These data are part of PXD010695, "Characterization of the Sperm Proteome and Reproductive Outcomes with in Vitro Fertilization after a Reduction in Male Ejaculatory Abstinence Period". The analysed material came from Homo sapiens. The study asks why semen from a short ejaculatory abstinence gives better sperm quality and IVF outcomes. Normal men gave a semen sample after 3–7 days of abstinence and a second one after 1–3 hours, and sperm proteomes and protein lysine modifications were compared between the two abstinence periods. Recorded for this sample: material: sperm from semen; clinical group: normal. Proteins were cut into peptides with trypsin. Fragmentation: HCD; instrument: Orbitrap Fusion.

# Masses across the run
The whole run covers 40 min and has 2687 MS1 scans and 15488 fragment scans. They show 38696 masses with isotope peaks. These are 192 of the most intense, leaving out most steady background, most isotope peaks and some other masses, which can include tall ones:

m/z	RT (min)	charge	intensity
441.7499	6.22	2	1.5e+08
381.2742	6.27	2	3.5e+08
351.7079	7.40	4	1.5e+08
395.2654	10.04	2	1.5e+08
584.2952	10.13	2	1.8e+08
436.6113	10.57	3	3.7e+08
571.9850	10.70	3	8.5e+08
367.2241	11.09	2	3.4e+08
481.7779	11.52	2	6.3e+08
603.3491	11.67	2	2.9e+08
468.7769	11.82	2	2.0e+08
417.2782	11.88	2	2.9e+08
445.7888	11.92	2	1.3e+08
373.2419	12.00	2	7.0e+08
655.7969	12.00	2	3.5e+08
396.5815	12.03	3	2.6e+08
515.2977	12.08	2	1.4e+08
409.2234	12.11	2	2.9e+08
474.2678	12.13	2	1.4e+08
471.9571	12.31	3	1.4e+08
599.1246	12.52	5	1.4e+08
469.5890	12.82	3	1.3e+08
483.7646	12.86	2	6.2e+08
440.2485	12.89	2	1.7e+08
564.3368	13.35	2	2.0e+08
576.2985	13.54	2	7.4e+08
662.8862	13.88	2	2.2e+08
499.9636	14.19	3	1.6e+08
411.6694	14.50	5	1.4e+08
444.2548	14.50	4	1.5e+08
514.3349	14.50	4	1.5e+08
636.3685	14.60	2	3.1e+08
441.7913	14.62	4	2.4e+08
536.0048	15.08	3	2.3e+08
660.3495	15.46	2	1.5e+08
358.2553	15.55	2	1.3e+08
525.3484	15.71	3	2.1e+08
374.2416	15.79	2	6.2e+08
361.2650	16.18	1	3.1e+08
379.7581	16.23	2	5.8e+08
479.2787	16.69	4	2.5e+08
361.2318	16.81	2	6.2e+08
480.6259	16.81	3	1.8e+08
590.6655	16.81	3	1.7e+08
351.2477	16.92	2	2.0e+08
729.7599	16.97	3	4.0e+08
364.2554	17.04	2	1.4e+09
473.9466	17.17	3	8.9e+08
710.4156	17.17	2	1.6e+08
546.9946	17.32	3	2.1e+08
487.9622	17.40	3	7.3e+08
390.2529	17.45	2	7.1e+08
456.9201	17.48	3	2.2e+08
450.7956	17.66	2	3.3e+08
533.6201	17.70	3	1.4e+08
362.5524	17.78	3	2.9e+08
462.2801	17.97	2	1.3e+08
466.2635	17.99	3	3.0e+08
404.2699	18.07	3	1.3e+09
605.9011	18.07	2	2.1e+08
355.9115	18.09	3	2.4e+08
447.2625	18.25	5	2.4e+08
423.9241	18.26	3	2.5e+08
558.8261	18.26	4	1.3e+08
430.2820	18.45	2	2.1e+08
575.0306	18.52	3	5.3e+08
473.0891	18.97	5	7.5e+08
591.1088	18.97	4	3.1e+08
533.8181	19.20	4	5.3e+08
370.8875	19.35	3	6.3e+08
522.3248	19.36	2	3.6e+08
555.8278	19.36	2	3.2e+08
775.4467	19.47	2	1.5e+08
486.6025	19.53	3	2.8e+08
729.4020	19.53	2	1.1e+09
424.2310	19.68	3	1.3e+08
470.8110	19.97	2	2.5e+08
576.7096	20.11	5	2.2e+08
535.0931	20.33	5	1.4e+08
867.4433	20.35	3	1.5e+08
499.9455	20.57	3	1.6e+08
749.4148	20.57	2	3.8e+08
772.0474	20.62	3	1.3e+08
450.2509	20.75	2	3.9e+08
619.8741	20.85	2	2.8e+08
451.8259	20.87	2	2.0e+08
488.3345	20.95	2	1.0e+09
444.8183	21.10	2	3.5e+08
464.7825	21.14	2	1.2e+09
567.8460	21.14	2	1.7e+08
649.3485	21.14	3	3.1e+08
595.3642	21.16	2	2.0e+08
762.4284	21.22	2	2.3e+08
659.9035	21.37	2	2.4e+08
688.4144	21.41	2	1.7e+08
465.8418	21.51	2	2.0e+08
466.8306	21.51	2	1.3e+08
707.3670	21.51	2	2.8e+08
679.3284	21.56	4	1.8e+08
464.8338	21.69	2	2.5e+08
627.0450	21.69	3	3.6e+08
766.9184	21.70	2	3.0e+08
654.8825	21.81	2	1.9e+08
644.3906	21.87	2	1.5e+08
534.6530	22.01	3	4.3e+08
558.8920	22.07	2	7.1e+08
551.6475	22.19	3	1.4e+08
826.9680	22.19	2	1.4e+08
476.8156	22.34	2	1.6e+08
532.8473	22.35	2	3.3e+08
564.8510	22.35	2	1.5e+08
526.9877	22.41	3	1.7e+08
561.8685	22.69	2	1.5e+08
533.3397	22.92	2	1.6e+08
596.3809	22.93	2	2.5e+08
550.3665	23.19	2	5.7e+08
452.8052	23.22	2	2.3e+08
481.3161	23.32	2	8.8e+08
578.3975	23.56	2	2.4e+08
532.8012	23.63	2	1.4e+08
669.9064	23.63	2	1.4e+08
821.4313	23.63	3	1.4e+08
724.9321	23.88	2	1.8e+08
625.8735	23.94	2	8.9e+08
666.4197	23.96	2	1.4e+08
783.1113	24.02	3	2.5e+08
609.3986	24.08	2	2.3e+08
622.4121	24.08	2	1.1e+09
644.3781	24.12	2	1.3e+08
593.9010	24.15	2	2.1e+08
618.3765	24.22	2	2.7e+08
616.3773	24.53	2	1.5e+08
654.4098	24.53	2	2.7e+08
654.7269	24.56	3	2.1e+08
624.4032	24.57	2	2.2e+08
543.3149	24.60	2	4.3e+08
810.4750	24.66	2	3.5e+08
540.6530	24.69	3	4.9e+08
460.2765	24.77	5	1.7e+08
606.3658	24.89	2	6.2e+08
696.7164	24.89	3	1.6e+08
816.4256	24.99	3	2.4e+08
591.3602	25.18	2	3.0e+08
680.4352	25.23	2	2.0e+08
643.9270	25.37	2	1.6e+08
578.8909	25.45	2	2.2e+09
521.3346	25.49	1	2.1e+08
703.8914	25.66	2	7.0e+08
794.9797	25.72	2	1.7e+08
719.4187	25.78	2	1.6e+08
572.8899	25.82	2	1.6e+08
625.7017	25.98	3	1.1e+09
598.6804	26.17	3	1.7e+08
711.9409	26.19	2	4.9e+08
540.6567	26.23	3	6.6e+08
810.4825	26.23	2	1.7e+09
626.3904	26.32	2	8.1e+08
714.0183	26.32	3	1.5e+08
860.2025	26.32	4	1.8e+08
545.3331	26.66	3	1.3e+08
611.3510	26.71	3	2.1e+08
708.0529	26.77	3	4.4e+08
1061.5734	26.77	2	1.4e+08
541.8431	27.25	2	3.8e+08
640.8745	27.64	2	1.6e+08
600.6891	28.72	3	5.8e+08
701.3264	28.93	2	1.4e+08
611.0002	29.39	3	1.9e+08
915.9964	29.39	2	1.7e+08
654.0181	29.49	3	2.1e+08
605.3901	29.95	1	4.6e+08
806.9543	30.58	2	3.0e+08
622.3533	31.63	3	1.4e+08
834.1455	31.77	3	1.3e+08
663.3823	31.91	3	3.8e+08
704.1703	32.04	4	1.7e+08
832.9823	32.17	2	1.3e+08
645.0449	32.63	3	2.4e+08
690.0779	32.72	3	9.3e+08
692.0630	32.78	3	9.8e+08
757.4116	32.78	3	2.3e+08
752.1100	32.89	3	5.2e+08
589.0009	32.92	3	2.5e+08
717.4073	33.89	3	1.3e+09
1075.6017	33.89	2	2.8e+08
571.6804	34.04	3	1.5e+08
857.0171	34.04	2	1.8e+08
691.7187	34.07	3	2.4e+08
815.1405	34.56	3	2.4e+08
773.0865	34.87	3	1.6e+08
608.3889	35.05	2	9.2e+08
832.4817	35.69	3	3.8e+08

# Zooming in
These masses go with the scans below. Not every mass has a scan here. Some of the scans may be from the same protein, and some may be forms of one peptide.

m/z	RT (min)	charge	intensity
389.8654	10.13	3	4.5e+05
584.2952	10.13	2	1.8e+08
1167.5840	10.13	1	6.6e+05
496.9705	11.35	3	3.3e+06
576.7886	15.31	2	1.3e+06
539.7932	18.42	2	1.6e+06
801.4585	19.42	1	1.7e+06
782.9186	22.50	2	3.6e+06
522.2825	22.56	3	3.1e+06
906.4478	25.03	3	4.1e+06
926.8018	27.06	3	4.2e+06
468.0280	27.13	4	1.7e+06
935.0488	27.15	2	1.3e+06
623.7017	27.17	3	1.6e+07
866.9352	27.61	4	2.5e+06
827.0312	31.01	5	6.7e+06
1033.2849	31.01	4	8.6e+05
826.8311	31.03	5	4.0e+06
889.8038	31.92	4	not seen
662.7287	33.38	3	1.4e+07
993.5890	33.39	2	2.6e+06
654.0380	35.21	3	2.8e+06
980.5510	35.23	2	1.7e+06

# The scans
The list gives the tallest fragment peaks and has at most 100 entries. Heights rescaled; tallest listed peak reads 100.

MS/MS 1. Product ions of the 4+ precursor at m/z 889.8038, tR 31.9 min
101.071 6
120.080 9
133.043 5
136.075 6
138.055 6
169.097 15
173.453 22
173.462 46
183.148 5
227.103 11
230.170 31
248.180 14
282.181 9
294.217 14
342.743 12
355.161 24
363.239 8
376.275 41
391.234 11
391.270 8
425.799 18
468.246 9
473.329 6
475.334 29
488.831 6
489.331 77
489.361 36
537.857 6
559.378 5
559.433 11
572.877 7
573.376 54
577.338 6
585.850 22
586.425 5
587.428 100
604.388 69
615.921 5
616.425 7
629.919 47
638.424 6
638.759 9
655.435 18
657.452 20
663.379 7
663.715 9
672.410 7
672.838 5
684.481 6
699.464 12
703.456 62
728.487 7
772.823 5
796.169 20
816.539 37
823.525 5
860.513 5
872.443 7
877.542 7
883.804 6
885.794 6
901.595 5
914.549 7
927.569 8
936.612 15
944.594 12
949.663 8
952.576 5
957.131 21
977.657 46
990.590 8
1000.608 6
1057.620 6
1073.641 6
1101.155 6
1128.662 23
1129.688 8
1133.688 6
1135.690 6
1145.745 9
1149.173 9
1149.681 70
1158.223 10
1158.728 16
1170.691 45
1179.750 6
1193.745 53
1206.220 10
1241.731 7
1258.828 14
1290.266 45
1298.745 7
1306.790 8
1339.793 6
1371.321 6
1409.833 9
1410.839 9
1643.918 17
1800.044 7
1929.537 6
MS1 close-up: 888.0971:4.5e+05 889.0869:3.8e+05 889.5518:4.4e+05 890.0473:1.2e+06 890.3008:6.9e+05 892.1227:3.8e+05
Best candidate: (tmt)-K(tmt)PPPVPALPSK(tmt)LPTFGAPEQLVDLK(tmt)
Chance of being right: 90%
Source protein: E3 ubiquitin/ISG15 ligase TRIM25 (TRIM25, Q14258)
Assigned peaks:
- 587.428: b1
- 489.331: b5^2
- 1149.681: y17^2
- 604.388: y3
- 703.456: y4
- 573.376: b7^2
- 1193.745: b17^2
- 629.919: b8^2
- 977.657: b5
- 1170.691: y8
- 1290.266: y20^2
- 376.275: y1
- 816.539: y5
- 489.361: y2
- 230.170: tag ion
- 355.161: int PEQ
- 585.850: y8^2
- 957.131: b12^2
- 796.169: b17^3
- 655.435: int LPSK(tmt)
- 1643.918: y13
- 1158.728: b16^2 13C
- 169.097: int PA
- 1258.828: b8
- 294.217: b1^2
- 342.743: b2^2
- 944.594: y6
- 391.234: int PPPV
- 227.103: int PE
- 559.433: a1
- 1206.220: y18^2
- 1158.223: b16^2
- 468.246: int PEQL
- 1145.745: b7
- 120.080: immonium F
- 282.181: int PAL
- 638.759: b12^3 13C
- 990.590: y24^3
- 391.270: b3^2
- 927.569: y6-NH3
- 949.663: a5
- 1306.790: b19^2
- 1241.731: y9
- 1298.745: y10
- 577.338: y8-NH3^2
- 1073.641: y7
- 101.071: immonium Q
- 638.424: b12^3
- 1339.793: y21^2
- 537.857: b6^2
- 684.481: b2
- 1101.155: y16^2
- 823.525: int PALPSK(tmt)
- 860.513: y20^3

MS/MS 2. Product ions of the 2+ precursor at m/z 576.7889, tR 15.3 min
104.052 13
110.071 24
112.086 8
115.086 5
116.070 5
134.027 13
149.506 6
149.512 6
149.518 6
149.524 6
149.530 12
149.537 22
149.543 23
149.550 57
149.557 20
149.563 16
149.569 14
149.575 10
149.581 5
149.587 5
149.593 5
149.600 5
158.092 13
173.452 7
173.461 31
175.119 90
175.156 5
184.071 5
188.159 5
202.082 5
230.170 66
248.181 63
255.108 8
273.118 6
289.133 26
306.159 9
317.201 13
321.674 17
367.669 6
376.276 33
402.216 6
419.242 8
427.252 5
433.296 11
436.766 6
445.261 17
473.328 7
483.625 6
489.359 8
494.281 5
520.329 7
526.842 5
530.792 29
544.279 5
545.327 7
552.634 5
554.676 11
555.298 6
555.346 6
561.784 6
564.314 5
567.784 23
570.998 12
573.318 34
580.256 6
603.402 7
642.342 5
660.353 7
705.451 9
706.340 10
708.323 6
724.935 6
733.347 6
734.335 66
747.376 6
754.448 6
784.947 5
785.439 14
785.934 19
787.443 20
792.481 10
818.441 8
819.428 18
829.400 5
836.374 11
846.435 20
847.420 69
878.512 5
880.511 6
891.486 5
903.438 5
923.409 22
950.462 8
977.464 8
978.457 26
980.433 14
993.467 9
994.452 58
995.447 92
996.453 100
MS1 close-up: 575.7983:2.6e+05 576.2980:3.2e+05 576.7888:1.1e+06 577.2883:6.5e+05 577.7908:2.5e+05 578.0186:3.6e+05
Best candidate: (tmt)-SQQ(deam)C(cam)LMR
Chance of being right: 90%
Source protein: Acrosin-binding protein (ACRBP, Q8NEB7)
Assigned peaks:
- 175.119: y1
- 847.420: b5
- 230.170: tag ion
- 734.335: b4
- 289.133: y2-NH3
- 978.457: b6
- 567.784: precursor-H2O^2
- 819.428: a5
- 445.261: b2
- 104.052: immonium M
- 158.092: y1-NH3
- 317.201: b1
- 836.374: y6
- 706.340: a4
- 306.159: y2
- 112.086: immonium R-NH3
- 950.462: a6
- 419.242: y3
- 708.323: y5
- 402.216: y3-NH3
- 427.252: b2-H2O
- 829.400: b5-H2O

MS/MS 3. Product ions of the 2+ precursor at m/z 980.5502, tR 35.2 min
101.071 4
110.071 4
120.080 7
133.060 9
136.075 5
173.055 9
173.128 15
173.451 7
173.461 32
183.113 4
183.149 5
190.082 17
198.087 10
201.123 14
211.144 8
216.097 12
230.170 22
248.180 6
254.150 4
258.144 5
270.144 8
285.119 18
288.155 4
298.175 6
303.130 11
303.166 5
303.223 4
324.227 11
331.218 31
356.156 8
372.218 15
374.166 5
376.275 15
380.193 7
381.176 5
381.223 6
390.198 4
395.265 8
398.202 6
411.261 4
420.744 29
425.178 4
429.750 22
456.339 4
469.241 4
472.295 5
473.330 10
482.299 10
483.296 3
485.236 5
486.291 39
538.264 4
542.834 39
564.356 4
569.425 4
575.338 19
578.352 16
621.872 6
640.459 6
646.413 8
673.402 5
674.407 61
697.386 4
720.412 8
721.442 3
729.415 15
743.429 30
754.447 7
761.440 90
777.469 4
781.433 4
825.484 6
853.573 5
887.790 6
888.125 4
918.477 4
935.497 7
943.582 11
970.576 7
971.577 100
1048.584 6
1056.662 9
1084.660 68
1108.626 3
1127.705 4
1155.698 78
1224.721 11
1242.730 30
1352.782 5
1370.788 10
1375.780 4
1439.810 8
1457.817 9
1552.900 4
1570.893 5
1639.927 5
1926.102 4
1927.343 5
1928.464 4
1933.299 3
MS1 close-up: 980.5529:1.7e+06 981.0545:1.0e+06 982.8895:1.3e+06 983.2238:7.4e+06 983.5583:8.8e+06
Best candidate: (tmt)-TPFVSPLLASQSLSIGN
Chance of being right: 99%
Source protein: Acrosin-binding protein (ACRBP, Q8NEB7)
Assigned peaks:
- 971.577: b7
- 761.440: b5
- 1155.698: b9
- 1084.660: b8
- 674.407: b4
- 331.218: b1
- 743.429: b5-H2O
- 1242.730: b10
- 230.170: tag ion
- 575.338: b3
- 285.119: int SQS-H2O
- 190.082: y2
- 173.128: int SL-CO
- 201.123: int SL
- 216.097: int SQ
- 303.130: int SQS
- 1224.721: b10-H2O
- 943.582: a7
- 324.227: int PLL
- 198.087: int SQ-H2O
- 482.299: int PLLAS
- 1370.788: b11
- 133.060: y1
- 1056.662: a8
- 173.055: y2-NH3
- 1457.817: b12
- 1439.810: b12-H2O
- 395.265: int PLLA
- 270.144: int SLS-H2O
- 211.144: int PL
- 646.413: a4
- 120.080: immonium F
- 298.175: int SPL
- 1570.893: b13
- 258.144: int SIG
- 183.149: int PL-CO
- 1352.782: b11-H2O
- 374.166: int ASQS
- 303.166: y3
- 1639.927: b14-H2O
- 183.113: int SL-H2O
- 101.071: immonium Q
- 1552.900: b13-H2O
- 390.198: y4
- 1127.705: a9
- 303.223: a1
- 411.261: int SPLL
- 288.155: int SLS

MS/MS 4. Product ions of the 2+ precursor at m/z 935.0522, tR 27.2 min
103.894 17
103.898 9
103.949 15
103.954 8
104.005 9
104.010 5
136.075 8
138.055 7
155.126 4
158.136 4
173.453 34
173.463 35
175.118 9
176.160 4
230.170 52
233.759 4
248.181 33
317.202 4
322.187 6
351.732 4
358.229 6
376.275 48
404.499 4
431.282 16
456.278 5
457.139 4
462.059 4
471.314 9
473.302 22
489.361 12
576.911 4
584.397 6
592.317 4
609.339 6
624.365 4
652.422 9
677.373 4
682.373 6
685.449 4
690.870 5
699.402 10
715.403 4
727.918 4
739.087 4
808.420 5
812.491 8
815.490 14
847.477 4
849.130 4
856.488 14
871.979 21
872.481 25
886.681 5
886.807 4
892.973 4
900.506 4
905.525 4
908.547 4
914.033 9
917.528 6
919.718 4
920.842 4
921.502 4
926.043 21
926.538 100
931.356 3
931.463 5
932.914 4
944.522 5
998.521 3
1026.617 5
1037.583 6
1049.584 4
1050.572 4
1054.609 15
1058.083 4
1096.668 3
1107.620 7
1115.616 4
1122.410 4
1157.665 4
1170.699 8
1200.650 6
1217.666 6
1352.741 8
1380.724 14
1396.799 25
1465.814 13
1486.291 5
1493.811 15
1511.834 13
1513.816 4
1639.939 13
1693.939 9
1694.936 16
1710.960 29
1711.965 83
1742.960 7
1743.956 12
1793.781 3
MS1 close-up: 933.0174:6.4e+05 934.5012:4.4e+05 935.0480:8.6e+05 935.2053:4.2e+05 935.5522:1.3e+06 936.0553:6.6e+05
Best candidate: (tmt)-SRPELLEYYIK(tmt)
Chance of being right: 99%
Source protein: E3 ubiquitin/ISG15 ligase TRIM25 (TRIM25, Q14258)
Assigned peaks:
- 926.538: precursor-NH3^2
- 230.170: tag ion
- 376.275: y1
- 1396.799: y9
- 473.302: b2
- 926.043: precursor-H2O^2
- 1054.609: b7
- 1493.811: b10
- 815.490: y4
- 1380.724: b9
- 489.361: y2
- 699.402: b4
- 652.422: y3
- 136.075: immonium Y
- 1352.741: a9
- 812.491: b5
- 1170.699: y7
- 609.339: b8^2
- 1200.650: b8-NH3
- 1037.583: b7-NH3
- 1217.666: b8
- 682.373: b4-NH3
- 944.522: y5
- 690.870: b9^2
- 456.278: b2-NH3
- 1026.617: a7
- 317.202: b1
- 908.547: b6-NH3

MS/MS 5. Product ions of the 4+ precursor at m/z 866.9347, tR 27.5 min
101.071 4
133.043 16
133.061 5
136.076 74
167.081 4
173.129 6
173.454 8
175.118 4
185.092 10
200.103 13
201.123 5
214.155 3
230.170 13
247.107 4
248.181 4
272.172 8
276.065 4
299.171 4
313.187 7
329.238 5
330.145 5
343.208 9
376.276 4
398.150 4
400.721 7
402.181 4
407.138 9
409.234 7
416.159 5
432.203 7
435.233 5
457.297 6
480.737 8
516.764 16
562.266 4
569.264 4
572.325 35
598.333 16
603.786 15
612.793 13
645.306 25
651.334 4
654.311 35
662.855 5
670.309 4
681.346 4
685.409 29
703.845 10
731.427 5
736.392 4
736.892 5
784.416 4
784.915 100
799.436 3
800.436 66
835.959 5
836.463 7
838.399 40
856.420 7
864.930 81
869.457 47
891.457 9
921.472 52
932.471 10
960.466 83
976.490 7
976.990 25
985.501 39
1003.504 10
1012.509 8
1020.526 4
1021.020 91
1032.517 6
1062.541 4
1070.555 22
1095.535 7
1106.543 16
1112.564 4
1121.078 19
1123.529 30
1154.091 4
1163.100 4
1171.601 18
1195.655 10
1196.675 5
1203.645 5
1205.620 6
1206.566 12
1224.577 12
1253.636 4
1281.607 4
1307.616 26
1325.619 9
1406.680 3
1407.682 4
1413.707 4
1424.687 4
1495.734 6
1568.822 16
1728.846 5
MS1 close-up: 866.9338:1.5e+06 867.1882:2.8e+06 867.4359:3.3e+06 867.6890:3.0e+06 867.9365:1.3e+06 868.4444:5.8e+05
Best candidate: (tmt)-VQDLDC(cam)YTTVAQLC(cam)PFEK(tmt)PATHC(cam)PR
Chance of being right: 99%
Source protein: Cysteine-rich secretory protein LCCL domain-containing 2 (CRISPLD2, Q9H0B8)
Assigned peaks:
- 784.915: y11^2
- 1021.020: y15^2
- 960.466: b6
- 864.930: y12^2
- 136.076: immonium Y
- 800.436: b5
- 921.472: y13^2
- 838.399: y7
- 985.501: y14^2
- 572.325: b3
- 1123.529: b7
- 685.409: b4
- 1307.616: b9-H2O
- 976.990: y14-NH3^2
- 1070.555: y16^2
- 1121.078: y17^2
- 1171.601: y18^2
- 1568.822: y11
- 133.043: immonium C(cam)
- 598.333: y8^2
- 200.103: int AQ
- 230.170: tag ion
- 1224.577: b8
- 1206.566: b8-H2O
- 932.471: a6
- 1195.655: y8
- 1325.619: b9
- 1012.509: y15-NH3^2
- 272.172: y2
- 856.420: y12-NH3^2
- 1095.535: a7
- 976.490: y14-H2O^2
- 313.187: int AQL
- 432.203: y3
- 457.297: b2
- 1495.734: b11
- 173.129: int TV-CO
- 201.123: int TV
- 731.427: int PFEK(tmt)
- 662.855: y9^2
- 1728.846: y12
- 736.892: y10^2 13C
- 329.238: b1
- 569.264: y4
- 276.065: int DC(cam)
- 299.171: int VAQ
- 1424.687: b10
- 101.071: immonium Q
- 402.181: int QLC(cam)
- 175.118: y1
- 1112.564: y17-NH3^2
- 1407.682: b10-H2O 13C
- 670.309: y5
- 736.392: y10^2
- 1406.680: b10-H2O

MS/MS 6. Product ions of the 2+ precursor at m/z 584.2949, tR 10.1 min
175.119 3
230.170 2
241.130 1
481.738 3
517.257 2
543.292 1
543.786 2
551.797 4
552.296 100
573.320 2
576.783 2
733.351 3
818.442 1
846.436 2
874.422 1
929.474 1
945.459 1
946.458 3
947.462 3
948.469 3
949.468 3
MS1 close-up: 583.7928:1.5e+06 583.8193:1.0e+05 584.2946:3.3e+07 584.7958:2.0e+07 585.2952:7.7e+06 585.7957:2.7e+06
Best candidate: (tmt)-SQQC(cam)LM(ox)R
Chance of being right: 90%
Source protein: Acrosin-binding protein (ACRBP, Q8NEB7)
Assigned peaks:
- 552.296: precursor-CH4SO^2
- 175.119: y1
- 733.351: b4
- 846.436: b5
- 230.170: tag ion
- 573.320: b3
- 818.442: a5
- 929.474: b6-CH4SO

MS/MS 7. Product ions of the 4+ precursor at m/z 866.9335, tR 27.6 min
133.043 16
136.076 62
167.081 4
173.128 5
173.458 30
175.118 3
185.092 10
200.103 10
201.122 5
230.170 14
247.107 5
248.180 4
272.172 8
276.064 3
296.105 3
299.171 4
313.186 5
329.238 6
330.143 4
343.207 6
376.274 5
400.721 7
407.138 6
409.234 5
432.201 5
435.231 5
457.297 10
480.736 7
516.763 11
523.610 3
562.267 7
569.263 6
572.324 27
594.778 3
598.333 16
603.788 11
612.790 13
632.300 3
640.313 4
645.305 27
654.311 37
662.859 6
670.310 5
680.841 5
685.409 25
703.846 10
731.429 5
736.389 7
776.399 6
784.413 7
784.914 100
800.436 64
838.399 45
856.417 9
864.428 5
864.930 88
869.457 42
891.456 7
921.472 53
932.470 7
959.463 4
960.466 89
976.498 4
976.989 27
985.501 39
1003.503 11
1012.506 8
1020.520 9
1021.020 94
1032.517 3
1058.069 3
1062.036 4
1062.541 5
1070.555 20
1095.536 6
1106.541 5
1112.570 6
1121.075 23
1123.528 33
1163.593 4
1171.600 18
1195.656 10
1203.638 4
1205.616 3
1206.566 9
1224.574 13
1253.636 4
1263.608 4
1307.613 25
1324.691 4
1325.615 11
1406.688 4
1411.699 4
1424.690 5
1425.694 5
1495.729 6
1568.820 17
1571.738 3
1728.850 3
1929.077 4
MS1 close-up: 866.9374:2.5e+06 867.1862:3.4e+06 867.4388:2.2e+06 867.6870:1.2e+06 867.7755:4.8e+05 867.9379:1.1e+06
Same precursor as scan 5 and at about the same time. Recurring here: scan 5's y12, y12^2, y13^2, y14^2, y15^2, y16^2, y17^2 and y18^2.
Best candidate: (tmt)-VQDLDC(cam)YTTVAQLC(cam)PFEK(tmt)PATHC(cam)PR
Chance of being right: 99%
Source protein: Cysteine-rich secretory protein LCCL domain-containing 2 (CRISPLD2, Q9H0B8)
Assigned peaks:
- 784.914: y11^2
- 1021.020: y15^2
- 960.466: b6
- 864.930: y12^2
- 800.436: b5
- 136.076: immonium Y
- 921.472: y13^2
- 838.399: y7
- 985.501: y14^2
- 1123.528: b7
- 976.989: y14-NH3^2
- 572.324: b3
- 685.409: b4
- 1307.613: b9-H2O
- 1121.075: y17^2
- 1070.555: y16^2
- 1171.600: y18^2
- 1568.820: y11
- 133.043: immonium C(cam)
- 598.333: y8^2
- 230.170: tag ion
- 1224.574: b8
- 1325.615: b9
- 200.103: int AQ
- 1195.656: y8
- 457.297: b2
- 856.417: y12-NH3^2
- 1206.566: b8-H2O
- 1012.506: y15-NH3^2
- 272.172: y2
- 736.389: y10^2
- 932.470: a6
- 1095.536: a7
- 776.399: y11-NH3^2
- 662.859: y9^2
- 329.238: b1
- 1112.570: y17-NH3^2
- 569.263: y4
- 1495.729: b11
- 432.201: y3
- 1062.541: y16-NH3^2 13C
- 173.128: int TV-CO
- 1425.694: b10 13C
- 731.429: int PFEK(tmt)
- 670.310: y5
- 201.122: int TV
- 1424.690: b10
- 313.186: int AQL
- 1406.688: b10-H2O
- 976.498: y14-H2O^2
- 1062.036: y16-NH3^2
- 1324.691: y9
- 299.171: int VAQ
- 1728.850: y12
- 523.610: y11^3
- 276.064: int DC(cam)
- 175.118: y1

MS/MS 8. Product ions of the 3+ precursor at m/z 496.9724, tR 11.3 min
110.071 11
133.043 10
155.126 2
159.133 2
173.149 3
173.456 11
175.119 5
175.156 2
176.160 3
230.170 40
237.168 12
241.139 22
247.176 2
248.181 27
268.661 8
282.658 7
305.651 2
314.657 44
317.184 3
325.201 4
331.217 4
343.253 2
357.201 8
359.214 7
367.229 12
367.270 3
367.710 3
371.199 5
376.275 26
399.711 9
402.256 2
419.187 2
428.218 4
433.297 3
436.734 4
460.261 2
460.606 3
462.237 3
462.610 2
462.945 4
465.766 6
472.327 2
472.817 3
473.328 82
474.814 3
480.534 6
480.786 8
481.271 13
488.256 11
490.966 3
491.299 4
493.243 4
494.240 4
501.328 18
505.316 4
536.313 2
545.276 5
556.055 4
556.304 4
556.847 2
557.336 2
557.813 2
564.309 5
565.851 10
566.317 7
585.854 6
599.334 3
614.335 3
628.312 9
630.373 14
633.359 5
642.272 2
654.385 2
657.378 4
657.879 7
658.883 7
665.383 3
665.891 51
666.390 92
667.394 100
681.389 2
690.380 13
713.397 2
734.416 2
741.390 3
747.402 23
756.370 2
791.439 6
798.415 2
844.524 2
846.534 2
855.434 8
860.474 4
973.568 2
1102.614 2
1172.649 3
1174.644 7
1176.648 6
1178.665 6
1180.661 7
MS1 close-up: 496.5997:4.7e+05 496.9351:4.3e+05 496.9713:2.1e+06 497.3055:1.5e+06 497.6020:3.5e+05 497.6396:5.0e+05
Best candidate: (tmt)-EEGPNK(tmt)K(tmt)
Chance of being right: 65%
Competing matches: something unlisted 35%
Source protein: Cilia- and flagella-associated protein 47 (CFAP47, Q6ZTR5), if the peptide is right
Assigned peaks:
- 230.170: tag ion
- 376.275: y1
- 501.328: y5^2
- 488.256: b2
- 565.851: y6^2
- 359.214: b1
- 545.276: b3
- 491.299: precursor-NH3^3
- 331.217: a1
- 472.817: y4^2
- 367.270: y2^2
- 490.966: precursor-H2O^3
- 557.336: y6-NH3^2
- 460.261: a2
- 556.847: y6-H2O^2
- 756.370: b5
Likely also present: (tmt)-HNM(ox)LGGC(cam)PK(tmt) (3+), giving y2 473.328, b2 481.271, b3 628.312, y3 633.359, y4 690.380, b4 741.390, y5 747.402, b5 798.415, b6 855.434

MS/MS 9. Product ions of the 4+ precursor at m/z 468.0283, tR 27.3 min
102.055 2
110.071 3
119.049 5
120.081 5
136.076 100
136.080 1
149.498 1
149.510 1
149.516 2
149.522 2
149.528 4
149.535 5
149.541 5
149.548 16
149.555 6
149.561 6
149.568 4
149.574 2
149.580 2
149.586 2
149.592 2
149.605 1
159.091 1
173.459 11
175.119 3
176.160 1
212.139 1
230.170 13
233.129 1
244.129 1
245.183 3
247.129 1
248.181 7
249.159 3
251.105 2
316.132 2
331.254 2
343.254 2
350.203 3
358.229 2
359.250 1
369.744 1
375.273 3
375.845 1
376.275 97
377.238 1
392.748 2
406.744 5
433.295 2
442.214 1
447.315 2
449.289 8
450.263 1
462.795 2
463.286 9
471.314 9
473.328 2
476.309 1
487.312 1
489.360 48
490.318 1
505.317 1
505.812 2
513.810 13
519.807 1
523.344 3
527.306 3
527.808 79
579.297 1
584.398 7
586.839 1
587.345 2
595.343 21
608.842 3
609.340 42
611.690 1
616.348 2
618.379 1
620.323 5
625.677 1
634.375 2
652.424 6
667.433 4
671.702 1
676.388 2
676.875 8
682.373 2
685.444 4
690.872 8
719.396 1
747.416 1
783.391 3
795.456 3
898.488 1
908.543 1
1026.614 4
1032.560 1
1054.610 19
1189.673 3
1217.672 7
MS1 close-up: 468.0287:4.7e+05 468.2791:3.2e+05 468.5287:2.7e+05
Same neutral mass as scan 4, at another charge and at about the same time. Shared peaks include that scan's b7, b8, b8^2, b9^2, y1, y2 and y3.
Best candidate: (tmt)-SRPELLEYYIK(tmt)
Chance of being right: 99%
Source protein: E3 ubiquitin/ISG15 ligase TRIM25 (TRIM25, Q14258)
Assigned peaks:
- 136.076: immonium Y
- 376.275: y1
- 527.808: b7^2
- 489.360: y2
- 609.340: b8^2
- 1054.610: b7
- 230.170: tag ion
- 463.286: b6^2
- 690.872: b9^2
- 1217.672: b8
- 652.424: y3
- 406.744: b5^2
- 1026.614: a7
- 245.183: y2^2
- 795.456: b5-NH3
- 350.203: b4^2
- 1189.673: a8
- 682.373: b4-NH3
- 102.055: immonium E
- 359.250: y1-NH3
- 908.543: b6-NH3
- 747.416: b10^2

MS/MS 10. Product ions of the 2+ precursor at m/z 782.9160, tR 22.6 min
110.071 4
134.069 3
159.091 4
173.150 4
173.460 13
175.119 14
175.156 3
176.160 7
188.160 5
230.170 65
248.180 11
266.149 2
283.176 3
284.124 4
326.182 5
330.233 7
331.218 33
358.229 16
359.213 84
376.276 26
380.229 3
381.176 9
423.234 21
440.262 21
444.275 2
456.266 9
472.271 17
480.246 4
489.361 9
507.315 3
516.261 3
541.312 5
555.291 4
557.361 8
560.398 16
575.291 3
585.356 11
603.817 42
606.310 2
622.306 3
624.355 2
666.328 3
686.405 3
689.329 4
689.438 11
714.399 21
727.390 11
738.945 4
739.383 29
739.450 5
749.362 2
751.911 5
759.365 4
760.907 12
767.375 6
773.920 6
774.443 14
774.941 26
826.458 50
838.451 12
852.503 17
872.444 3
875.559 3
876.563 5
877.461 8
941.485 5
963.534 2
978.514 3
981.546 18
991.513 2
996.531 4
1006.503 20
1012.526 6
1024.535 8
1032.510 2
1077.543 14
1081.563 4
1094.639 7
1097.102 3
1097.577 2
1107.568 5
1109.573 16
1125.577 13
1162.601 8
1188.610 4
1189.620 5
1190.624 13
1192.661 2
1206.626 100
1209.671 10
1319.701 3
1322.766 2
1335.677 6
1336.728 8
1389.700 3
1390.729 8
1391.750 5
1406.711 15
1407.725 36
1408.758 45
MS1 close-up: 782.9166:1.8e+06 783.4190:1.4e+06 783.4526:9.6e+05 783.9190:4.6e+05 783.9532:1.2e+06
Best candidate: (tmt)-EPPADVWTPPAR
Chance of being right: 90%
Source protein: E3 ubiquitin/ISG15 ligase TRIM25 (TRIM25, Q14258)
Assigned peaks:
- 1206.626: y11
- 359.213: b1
- 230.170: tag ion
- 826.458: y7
- 603.817: y11^2
- 331.218: a1
- 739.383: b5
- 440.262: y4
- 423.234: y4-NH3
- 1109.573: y10
- 175.119: y1
- 1125.577: b8
- 838.451: b6
- 727.390: y6
- 381.176: int PPAD
- 456.266: b2
- 1024.535: b7
- 1390.729: b11
- 773.920: precursor-H2O^2
- 1012.526: y9
- 941.485: y8
- 541.312: y5
- 1189.620: y11-H2O 13C
- 326.182: y3-NH3
- 1107.568: b8-H2O
- 159.091: immonium W
- 284.124: int PAD
- 1188.610: y11-H2O
- 996.531: a7
- 480.246: int PPADV
- 555.291: y10^2
- 666.328: int PPADVW
- 1097.577: a8
- 266.149: int PPA
- 624.355: b4

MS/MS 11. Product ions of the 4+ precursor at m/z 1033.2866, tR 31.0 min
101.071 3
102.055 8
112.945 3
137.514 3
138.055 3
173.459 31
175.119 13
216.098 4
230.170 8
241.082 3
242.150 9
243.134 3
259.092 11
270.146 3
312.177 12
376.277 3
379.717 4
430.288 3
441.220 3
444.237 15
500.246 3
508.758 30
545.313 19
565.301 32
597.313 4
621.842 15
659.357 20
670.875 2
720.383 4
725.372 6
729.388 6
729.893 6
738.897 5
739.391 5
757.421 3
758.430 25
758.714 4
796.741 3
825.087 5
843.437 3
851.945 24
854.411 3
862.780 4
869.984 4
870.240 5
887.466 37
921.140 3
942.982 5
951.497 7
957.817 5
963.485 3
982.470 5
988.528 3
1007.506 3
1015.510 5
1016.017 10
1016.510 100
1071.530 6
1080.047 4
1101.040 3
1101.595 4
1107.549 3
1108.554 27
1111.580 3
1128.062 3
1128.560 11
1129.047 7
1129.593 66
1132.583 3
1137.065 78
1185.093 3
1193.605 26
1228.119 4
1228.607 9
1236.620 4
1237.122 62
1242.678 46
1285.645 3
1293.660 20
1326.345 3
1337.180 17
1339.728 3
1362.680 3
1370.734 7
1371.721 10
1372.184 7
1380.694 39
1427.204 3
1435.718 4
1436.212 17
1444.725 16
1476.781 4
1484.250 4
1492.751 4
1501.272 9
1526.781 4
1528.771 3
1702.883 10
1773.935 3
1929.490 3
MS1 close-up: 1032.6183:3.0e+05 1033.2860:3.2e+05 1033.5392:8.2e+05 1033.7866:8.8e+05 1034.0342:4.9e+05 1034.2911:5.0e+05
Best candidate: (tmt)-LSN(deam)NVEELLQSSLSLGGQEQAPEHK(tmt)QEQGVEHR
Chance of being right: 98%
Source protein: Acrosin-binding protein (ACRBP, Q8NEB7)
Assigned peaks:
- 1016.510: b7
- 1137.065: y18^2
- 1129.593: b8
- 1237.122: y20^2
- 1242.678: b9
- 1380.694: y23^2
- 887.466: b6
- 1108.554: y17^2
- 1193.605: y19^2
- 758.430: b5
- 851.945: y12^2
- 1293.660: y21^2
- 659.357: b4
- 545.313: b3
- 1436.212: y24-NH3^2
- 1337.180: y22^2
- 1444.725: y24^2
- 175.119: y1
- 312.177: y2
- 259.092: int EE
- 1128.560: y18-NH3^2
- 1702.883: y12
- 1016.017: y15^2
- 1501.272: y25^2
- 242.150: int LQ
- 1228.607: y20-NH3^2
- 102.055: immonium E
- 230.170: tag ion
- 1370.734: b10
- 951.497: y14^2
- 1372.184: y23-NH3^2
- 725.372: y6
- 729.893: y10-H2O^2
- 1071.530: y16-NH3^2
- 825.087: y20^3
- 982.470: y8
- 942.982: y14-NH3^2
- 738.897: y10^2
- 1492.751: y25-NH3^2
- 1228.119: y20-H2O^2
- 216.098: int QS
- 1476.781: y10
- 1435.718: y24-H2O^2
- 597.313: y5
- 1080.047: y16^2
- 1101.595: a8
- 862.780: y21^3
- 1526.781: b12-H2O
- 1339.728: y9
- 430.288: b2
- 1128.062: y18-H2O^2
- 1185.093: y19-NH3^2
- 1111.580: b8-H2O
- 101.071: immonium Q
- 963.485: y24^3
- 854.411: y7
- 441.220: y3
- 241.082: int EE-H2O
- 1007.506: y15-NH3^2
- 243.134: int EL
- 1773.935: y13
- 843.437: y12-NH3^2

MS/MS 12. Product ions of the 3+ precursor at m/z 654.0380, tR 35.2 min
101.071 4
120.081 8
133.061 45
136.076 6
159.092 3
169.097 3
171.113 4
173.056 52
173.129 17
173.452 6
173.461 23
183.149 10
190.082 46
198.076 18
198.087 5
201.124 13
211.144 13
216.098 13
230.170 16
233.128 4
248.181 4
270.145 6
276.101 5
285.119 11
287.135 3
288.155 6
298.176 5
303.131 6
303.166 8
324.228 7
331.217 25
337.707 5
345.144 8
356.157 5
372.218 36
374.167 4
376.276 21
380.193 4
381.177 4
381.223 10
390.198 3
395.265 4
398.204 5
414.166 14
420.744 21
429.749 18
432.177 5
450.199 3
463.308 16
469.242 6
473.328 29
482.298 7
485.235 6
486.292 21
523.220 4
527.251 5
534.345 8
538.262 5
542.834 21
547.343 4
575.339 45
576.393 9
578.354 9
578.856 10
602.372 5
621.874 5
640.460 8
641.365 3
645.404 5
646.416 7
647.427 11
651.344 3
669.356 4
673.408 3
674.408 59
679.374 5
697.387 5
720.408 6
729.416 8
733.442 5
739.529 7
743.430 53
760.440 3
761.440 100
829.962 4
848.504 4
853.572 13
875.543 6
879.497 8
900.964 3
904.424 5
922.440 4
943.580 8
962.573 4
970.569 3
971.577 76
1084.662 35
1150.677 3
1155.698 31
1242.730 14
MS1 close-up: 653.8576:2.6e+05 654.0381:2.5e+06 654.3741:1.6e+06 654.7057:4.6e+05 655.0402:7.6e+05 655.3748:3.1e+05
The same neutral mass as scan 3, in a different charge state and at about the same time. Shared peaks include that scan's b7, b8, b9, b10, y1, y2, y3 and y4.
Best candidate: (tmt)-TPFVSPLLASQSLSIGN
Chance of being right: 99%
Source protein: Acrosin-binding protein (ACRBP, Q8NEB7)
Assigned peaks:
- 761.440: b5
- 971.577: b7
- 674.408: b4
- 743.430: b5-H2O
- 173.056: y2-NH3
- 190.082: y2
- 575.339: b3
- 133.061: y1
- 1084.662: b8
- 1155.698: b9
- 331.217: b1
- 173.129: int SL-CO
- 230.170: tag ion
- 1242.730: b10
- 201.124: int SL
- 216.098: int SQ
- 211.144: int PL
- 285.119: int SQS-H2O
- 183.149: int PL-CO
- 120.081: immonium F
- 943.580: a7
- 303.166: y3
- 646.416: a4
- 324.228: int PLL
- 482.298: int PLLAS
- 270.145: int SLS-H2O
- 303.131: int SQS
- 288.155: int SLS
- 198.087: int SQ-H2O
- 298.176: int SPL
- 733.442: a5
- 171.113: int IG
- 547.343: a3
- 374.167: int ASQS
- 101.071: immonium Q
- 395.265: int PLLA
- 641.365: int PFVSPL
- 287.135: int ASQ
- 390.198: y4

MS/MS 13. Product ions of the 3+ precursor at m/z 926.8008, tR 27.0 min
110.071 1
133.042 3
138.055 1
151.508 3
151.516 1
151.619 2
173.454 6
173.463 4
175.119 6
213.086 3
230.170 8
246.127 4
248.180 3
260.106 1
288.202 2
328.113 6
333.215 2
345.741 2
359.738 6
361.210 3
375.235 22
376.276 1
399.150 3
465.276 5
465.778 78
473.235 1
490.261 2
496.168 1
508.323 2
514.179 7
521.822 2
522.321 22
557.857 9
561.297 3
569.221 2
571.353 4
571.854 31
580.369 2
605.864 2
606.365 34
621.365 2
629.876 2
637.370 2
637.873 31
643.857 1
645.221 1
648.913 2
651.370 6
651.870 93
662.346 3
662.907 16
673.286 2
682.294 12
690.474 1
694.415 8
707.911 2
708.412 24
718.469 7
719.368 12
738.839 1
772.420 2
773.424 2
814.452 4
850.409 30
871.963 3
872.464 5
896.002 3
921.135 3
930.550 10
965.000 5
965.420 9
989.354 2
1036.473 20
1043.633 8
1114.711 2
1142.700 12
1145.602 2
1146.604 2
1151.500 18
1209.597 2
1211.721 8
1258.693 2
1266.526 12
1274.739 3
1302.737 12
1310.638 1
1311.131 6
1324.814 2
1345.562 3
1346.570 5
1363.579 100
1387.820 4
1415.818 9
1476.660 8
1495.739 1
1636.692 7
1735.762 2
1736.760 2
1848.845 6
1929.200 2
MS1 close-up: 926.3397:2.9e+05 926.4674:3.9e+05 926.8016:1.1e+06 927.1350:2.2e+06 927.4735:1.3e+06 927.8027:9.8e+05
Best candidate: (tmt)-MK(tmt)PDIVC(cam)IPDDADMGTADSLR
Chance of being right: 99%
Source protein: Translation initiation factor eIF2B subunit gamma (EIF2B3, Q9NR50)
Assigned peaks:
- 1363.579: y13
- 651.870: b7^2
- 465.778: b4^2
- 571.854: b6^2
- 850.409: y8
- 708.412: b8^2
- 522.321: b5^2
- 375.235: y3
- 1036.473: y10
- 1151.500: y11
- 1142.700: b6
- 719.368: y7
- 1266.526: y12
- 682.294: y13^2
- 1302.737: b7
- 930.550: b4
- 1415.818: b8
- 230.170: tag ion
- 1043.633: b5
- 1476.660: y14
- 718.469: b2
- 1636.692: y15
- 514.179: int PDDAD
- 175.119: y1
- 1848.845: y17
- 359.738: b2^2
- 328.113: int PDD
- 965.000: b13^2
- 872.464: b11^2 13C
- 1346.570: y13-H2O 13C
- 1387.820: a8
- 814.452: b10^2
- 1274.739: a7
- 1345.562: y13-H2O
- 561.297: y5
- 133.042: immonium C(cam)
- 361.210: b1
- 871.963: b11^2
- 213.086: int PD
- 399.150: int PDDA
- 662.346: y6
- 673.286: y13-H2O^2
- 1736.760: y16 13C
- 333.215: a1
- 490.261: y4
- 1114.711: a6
- 1209.597: y20^2
- 288.202: y2
- 1735.762: y16
- 690.474: a2
- 473.235: y4-NH3
- 645.221: int PDDADM
- 260.106: int VC(cam)
- 738.839: y14^2

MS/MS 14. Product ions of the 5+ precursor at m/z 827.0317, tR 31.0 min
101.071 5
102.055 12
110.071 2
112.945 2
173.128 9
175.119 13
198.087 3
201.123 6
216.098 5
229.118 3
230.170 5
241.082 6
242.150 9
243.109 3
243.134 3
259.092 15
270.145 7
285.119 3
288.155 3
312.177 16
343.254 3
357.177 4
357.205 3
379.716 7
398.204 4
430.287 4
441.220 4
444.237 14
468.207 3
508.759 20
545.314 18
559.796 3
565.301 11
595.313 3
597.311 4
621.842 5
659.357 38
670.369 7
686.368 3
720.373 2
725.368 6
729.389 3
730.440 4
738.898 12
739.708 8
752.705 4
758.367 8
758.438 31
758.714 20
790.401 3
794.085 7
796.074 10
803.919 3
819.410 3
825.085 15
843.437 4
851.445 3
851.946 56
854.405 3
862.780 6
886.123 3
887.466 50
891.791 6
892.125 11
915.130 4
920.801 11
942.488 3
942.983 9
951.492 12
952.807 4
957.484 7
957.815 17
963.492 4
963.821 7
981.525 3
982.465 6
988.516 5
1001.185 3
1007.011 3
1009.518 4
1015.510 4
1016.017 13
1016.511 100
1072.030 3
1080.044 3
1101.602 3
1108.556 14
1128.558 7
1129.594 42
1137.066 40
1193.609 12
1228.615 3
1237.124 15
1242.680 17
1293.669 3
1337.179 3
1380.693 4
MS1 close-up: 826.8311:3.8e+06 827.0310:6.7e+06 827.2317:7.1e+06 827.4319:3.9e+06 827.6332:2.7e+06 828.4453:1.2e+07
Best candidate: (tmt)-LSN(deam)NVEELLQSSLSLGGQEQAPEHK(tmt)QEQGVEHR via the M+1 peak
Chance of being right: 85%
Competing matches: something unlisted 15%
Source protein: Acrosin-binding protein (ACRBP, Q8NEB7)
Assigned peaks:
- 1016.511: b7
- 851.946: y12^2
- 887.466: b6
- 1129.594: b8
- 1137.066: y18^2
- 659.357: b4
- 545.314: b3
- 1242.680: b9
- 312.177: y2
- 1237.124: y20^2
- 825.085: y20^3
- 259.092: int EE
- 1108.556: y17^2
- 175.119: y1
- 1016.017: y15^2
- 951.492: y14^2
- 738.898: y10^2
- 1193.609: y19^2
- 102.055: immonium E
- 892.125: y22^3 13C
- 920.801: y23^3
- 796.074: y19^3
- 942.983: y14-NH3^2
- 242.150: int LQ
- 173.128: int SL-CO
- 670.369: y9^2
- 963.821: y24^3 13C
- 270.145: int SSL-H2O
- 1128.558: y18-NH3^2
- 862.780: y21^3
- 891.791: y22^3
- 201.123: int SL
- 241.082: int EE-H2O
- 725.368: y6
- 982.465: y8
- 216.098: int QS
- 988.516: a7
- 230.170: tag ion
- 101.071: immonium Q
- 597.311: y5
- 843.437: y12-NH3^2
- 430.287: b2
- 441.220: y3
- 1380.693: y23^2
- 963.492: y24^3
- 1101.602: a8
- 343.254: b1
- 198.087: int QS-H2O
- 288.155: int SSL
- 1293.669: y21^2
- 1007.011: y15-H2O^2
- 229.118: int VE
- 854.405: y7
- 243.109: int GGQ
- 1337.179: y22^2
- 243.134: int EL
- 1001.185: y25^3
- 942.488: y14-H2O^2
- 1080.044: y16^2
- 1228.615: y20-NH3^2
- 110.071: immonium H

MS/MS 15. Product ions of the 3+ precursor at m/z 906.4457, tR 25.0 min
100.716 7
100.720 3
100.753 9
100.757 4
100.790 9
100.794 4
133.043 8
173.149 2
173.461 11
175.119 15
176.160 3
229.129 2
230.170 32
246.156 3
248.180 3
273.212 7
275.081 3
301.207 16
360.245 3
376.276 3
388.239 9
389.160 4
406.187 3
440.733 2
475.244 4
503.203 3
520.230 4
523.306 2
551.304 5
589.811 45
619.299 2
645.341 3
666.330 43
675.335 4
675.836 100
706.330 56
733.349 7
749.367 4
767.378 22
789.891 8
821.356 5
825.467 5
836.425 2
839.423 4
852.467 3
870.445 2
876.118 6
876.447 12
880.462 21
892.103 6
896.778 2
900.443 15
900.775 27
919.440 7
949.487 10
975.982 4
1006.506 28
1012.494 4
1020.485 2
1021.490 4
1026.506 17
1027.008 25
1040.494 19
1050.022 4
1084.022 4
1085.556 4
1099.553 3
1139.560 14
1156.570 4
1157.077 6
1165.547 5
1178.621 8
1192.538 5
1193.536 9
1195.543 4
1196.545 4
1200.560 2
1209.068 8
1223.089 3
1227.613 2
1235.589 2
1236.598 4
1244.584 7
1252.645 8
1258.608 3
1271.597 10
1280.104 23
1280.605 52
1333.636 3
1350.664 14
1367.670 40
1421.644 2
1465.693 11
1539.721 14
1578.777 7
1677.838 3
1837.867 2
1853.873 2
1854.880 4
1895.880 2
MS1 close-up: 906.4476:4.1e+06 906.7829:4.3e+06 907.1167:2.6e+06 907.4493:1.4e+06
Best candidate: (tmt)-ASYDTLC(cam)VLDGDK(tmt)DSVNC(cam)AR
Chance of being right: 99%
Source protein: Ubiquitin carboxyl-terminal hydrolase 9X (USP9X, Q93008)
Assigned peaks:
- 675.836: y10^2
- 706.330: y6
- 589.811: y8^2
- 666.330: b4
- 1367.670: b10
- 230.170: tag ion
- 1006.506: b14^2
- 900.775: precursor-NH3^3
- 1027.008: y16^2 13C
- 767.378: b5
- 880.462: b6
- 1040.494: b7
- 1026.506: y16^2
- 301.207: b1
- 175.119: y1
- 900.443: precursor-H2O^3
- 1139.560: b8
- 1539.721: b12
- 1350.664: y10
- 1465.693: y11
- 388.239: b2
- 133.043: immonium C(cam)
- 1209.068: y19^2
- 1178.621: y8
- 789.891: y12^2
- 1252.645: b9
- 919.440: y14^2
- 1578.777: y12
- 733.349: y11^2
- 273.212: a1
- 1157.077: b17^2 13C
- 821.356: y7
- 551.304: b3
- 1165.547: y18^2
- 1050.022: b15^2
- 975.982: y15^2
- 1236.598: b18^2
- 839.423: y13^2
- 520.230: y4
- 1012.494: a7
- 1156.570: b17^2
- 389.160: y3-NH3
- 749.367: b5-H2O
- 1084.022: y17^2
- 1677.838: y13
- 1099.553: b16^2
- 852.467: a6
- 406.187: y3
- 503.203: y4-NH3
- 645.341: int DGDK(tmt)
- 246.156: y2
- 360.245: a2
- 275.081: int NC(cam)
- 1333.636: y10-NH3
- 1200.560: y19-NH3^2
- 1837.867: y14
- 619.299: y5
- 229.129: y2-NH3
- 523.306: a3

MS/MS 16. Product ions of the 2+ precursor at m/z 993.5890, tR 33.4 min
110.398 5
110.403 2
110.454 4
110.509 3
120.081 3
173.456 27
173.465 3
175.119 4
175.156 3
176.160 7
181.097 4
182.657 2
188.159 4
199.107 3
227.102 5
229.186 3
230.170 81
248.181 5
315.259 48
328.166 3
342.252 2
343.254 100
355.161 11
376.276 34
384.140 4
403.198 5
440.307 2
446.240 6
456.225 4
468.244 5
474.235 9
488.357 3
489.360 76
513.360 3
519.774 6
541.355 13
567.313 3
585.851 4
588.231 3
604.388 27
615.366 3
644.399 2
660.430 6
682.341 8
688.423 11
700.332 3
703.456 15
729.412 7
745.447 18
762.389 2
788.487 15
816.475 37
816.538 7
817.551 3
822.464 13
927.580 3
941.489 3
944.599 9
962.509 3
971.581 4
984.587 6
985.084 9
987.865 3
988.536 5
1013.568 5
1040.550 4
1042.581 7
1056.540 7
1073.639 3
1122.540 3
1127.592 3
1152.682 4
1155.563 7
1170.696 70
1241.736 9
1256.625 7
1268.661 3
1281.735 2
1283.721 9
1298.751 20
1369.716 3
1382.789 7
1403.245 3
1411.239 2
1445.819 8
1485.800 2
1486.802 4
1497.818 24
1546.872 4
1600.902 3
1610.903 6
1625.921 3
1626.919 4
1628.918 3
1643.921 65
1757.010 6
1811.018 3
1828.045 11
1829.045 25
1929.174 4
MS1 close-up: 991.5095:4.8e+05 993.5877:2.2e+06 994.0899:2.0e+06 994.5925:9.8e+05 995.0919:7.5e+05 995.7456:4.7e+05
Relative to scan 1, this peptide measures about 1570.02 Da lighter. Recurring here: scan 1's y5, y6, y7, y8, y8^2, y9, y10 and y13.
Best candidate: (tmt)-LPTFGAPEQLVDLK(tmt)
Chance of being right: 99%
Source protein: E3 ubiquitin/ISG15 ligase TRIM25 (TRIM25, Q14258)
Assigned peaks:
- 343.254: b1
- 230.170: tag ion
- 489.360: y2
- 1170.696: y8
- 1643.921: y13
- 315.259: a1
- 816.475: b6
- 376.276: y1
- 604.388: y3
- 1497.818: b12
- 1298.751: y10
- 745.447: b5
- 703.456: y4
- 788.487: a6
- 822.464: y13^2
- 541.355: b3
- 355.161: int PEQ
- 688.423: b4
- 1283.721: b10
- 985.084: precursor-NH3^2
- 1241.736: y9
- 474.235: int PTFGA
- 944.599: y6
- 1445.819: y11
- 682.341: int PEQLVD
- 1382.789: b11
- 816.538: y5
- 1042.581: b8
- 984.587: precursor-H2O^2
- 1610.903: b13
- 660.430: a4
- 403.198: int PTFG
- 468.244: int PEQL
- 227.102: int PE
- 1152.682: y8-H2O
- 585.851: y8^2
- 1546.872: y12
- 1626.919: y13-H2O 13C
- 181.097: int PT-H2O
- 567.313: int PEQLV
- 1073.639: y7
- 199.107: int PT
- 1625.921: y13-H2O
- 513.360: a3
- 120.081: immonium F
- 927.580: y6-NH3
- 1281.735: y10-NH3
- 440.307: b2

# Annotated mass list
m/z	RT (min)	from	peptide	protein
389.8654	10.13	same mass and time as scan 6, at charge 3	(tmt)-SQQC(cam)LM(ox)R	ACRBP
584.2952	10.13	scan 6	(tmt)-SQQC(cam)LM(ox)R	ACRBP
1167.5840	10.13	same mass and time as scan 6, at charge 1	(tmt)-SQQC(cam)LM(ox)R	ACRBP
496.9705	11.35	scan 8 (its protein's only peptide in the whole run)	(tmt)-EEGPNK(tmt)K(tmt) (uncertain)	CFAP47, if the peptide is right (rests on one peptide)
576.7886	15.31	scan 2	(tmt)-SQQ(deam)C(cam)LMR	ACRBP
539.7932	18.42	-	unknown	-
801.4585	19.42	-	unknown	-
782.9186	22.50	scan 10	(tmt)-EPPADVWTPPAR	TRIM25
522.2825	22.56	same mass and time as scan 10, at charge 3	(tmt)-EPPADVWTPPAR	TRIM25
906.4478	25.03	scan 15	(tmt)-ASYDTLC(cam)VLDGDK(tmt)DSVNC(cam)AR	USP9X
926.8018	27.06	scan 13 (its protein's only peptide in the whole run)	(tmt)-MK(tmt)PDIVC(cam)IPDDADMGTADSLR	EIF2B3 (rests on one peptide)
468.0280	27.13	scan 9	(tmt)-SRPELLEYYIK(tmt)	TRIM25
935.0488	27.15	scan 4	(tmt)-SRPELLEYYIK(tmt)	TRIM25
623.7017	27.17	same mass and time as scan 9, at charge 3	(tmt)-SRPELLEYYIK(tmt)	TRIM25
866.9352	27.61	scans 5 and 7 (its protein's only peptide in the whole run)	(tmt)-VQDLDC(cam)YTTVAQLC(cam)PFEK(tmt)PATHC(cam)PR	CRISPLD2 (rests on one peptide)
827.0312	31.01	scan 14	(tmt)-LSN(deam)NVEELLQSSLSLGGQEQAPEHK(tmt)QEQGVEHR via the M+1 peak	ACRBP
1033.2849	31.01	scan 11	(tmt)-LSN(deam)NVEELLQSSLSLGGQEQAPEHK(tmt)QEQGVEHR	ACRBP
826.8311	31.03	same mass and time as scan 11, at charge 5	(tmt)-LSN(deam)NVEELLQSSLSLGGQEQAPEHK(tmt)QEQGVEHR	ACRBP
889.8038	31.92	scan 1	(tmt)-K(tmt)PPPVPALPSK(tmt)LPTFGAPEQLVDLK(tmt)	TRIM25
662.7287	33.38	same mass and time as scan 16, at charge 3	(tmt)-LPTFGAPEQLVDLK(tmt)	TRIM25
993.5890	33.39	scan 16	(tmt)-LPTFGAPEQLVDLK(tmt)	TRIM25
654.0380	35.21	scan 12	(tmt)-TPFVSPLLASQSLSIGN	ACRBP
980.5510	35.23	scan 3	(tmt)-TPFVSPLLASQSLSIGN	ACRBP

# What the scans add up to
- Scans 1, 4, 9, 10 and 16: 4 peptides of E3 ubiquitin/ISG15 ligase TRIM25 (TRIM25, Q14258). These scans cover residues 84-95, 392-416 and 448-458 of its 630 residues.
- Scans 2, 3, 6, 11, 12 and 14: 3 peptides of Acrosin-binding protein (ACRBP, Q8NEB7). These scans cover residues 172-204, 402-418 and 492-498 of its 543 residues.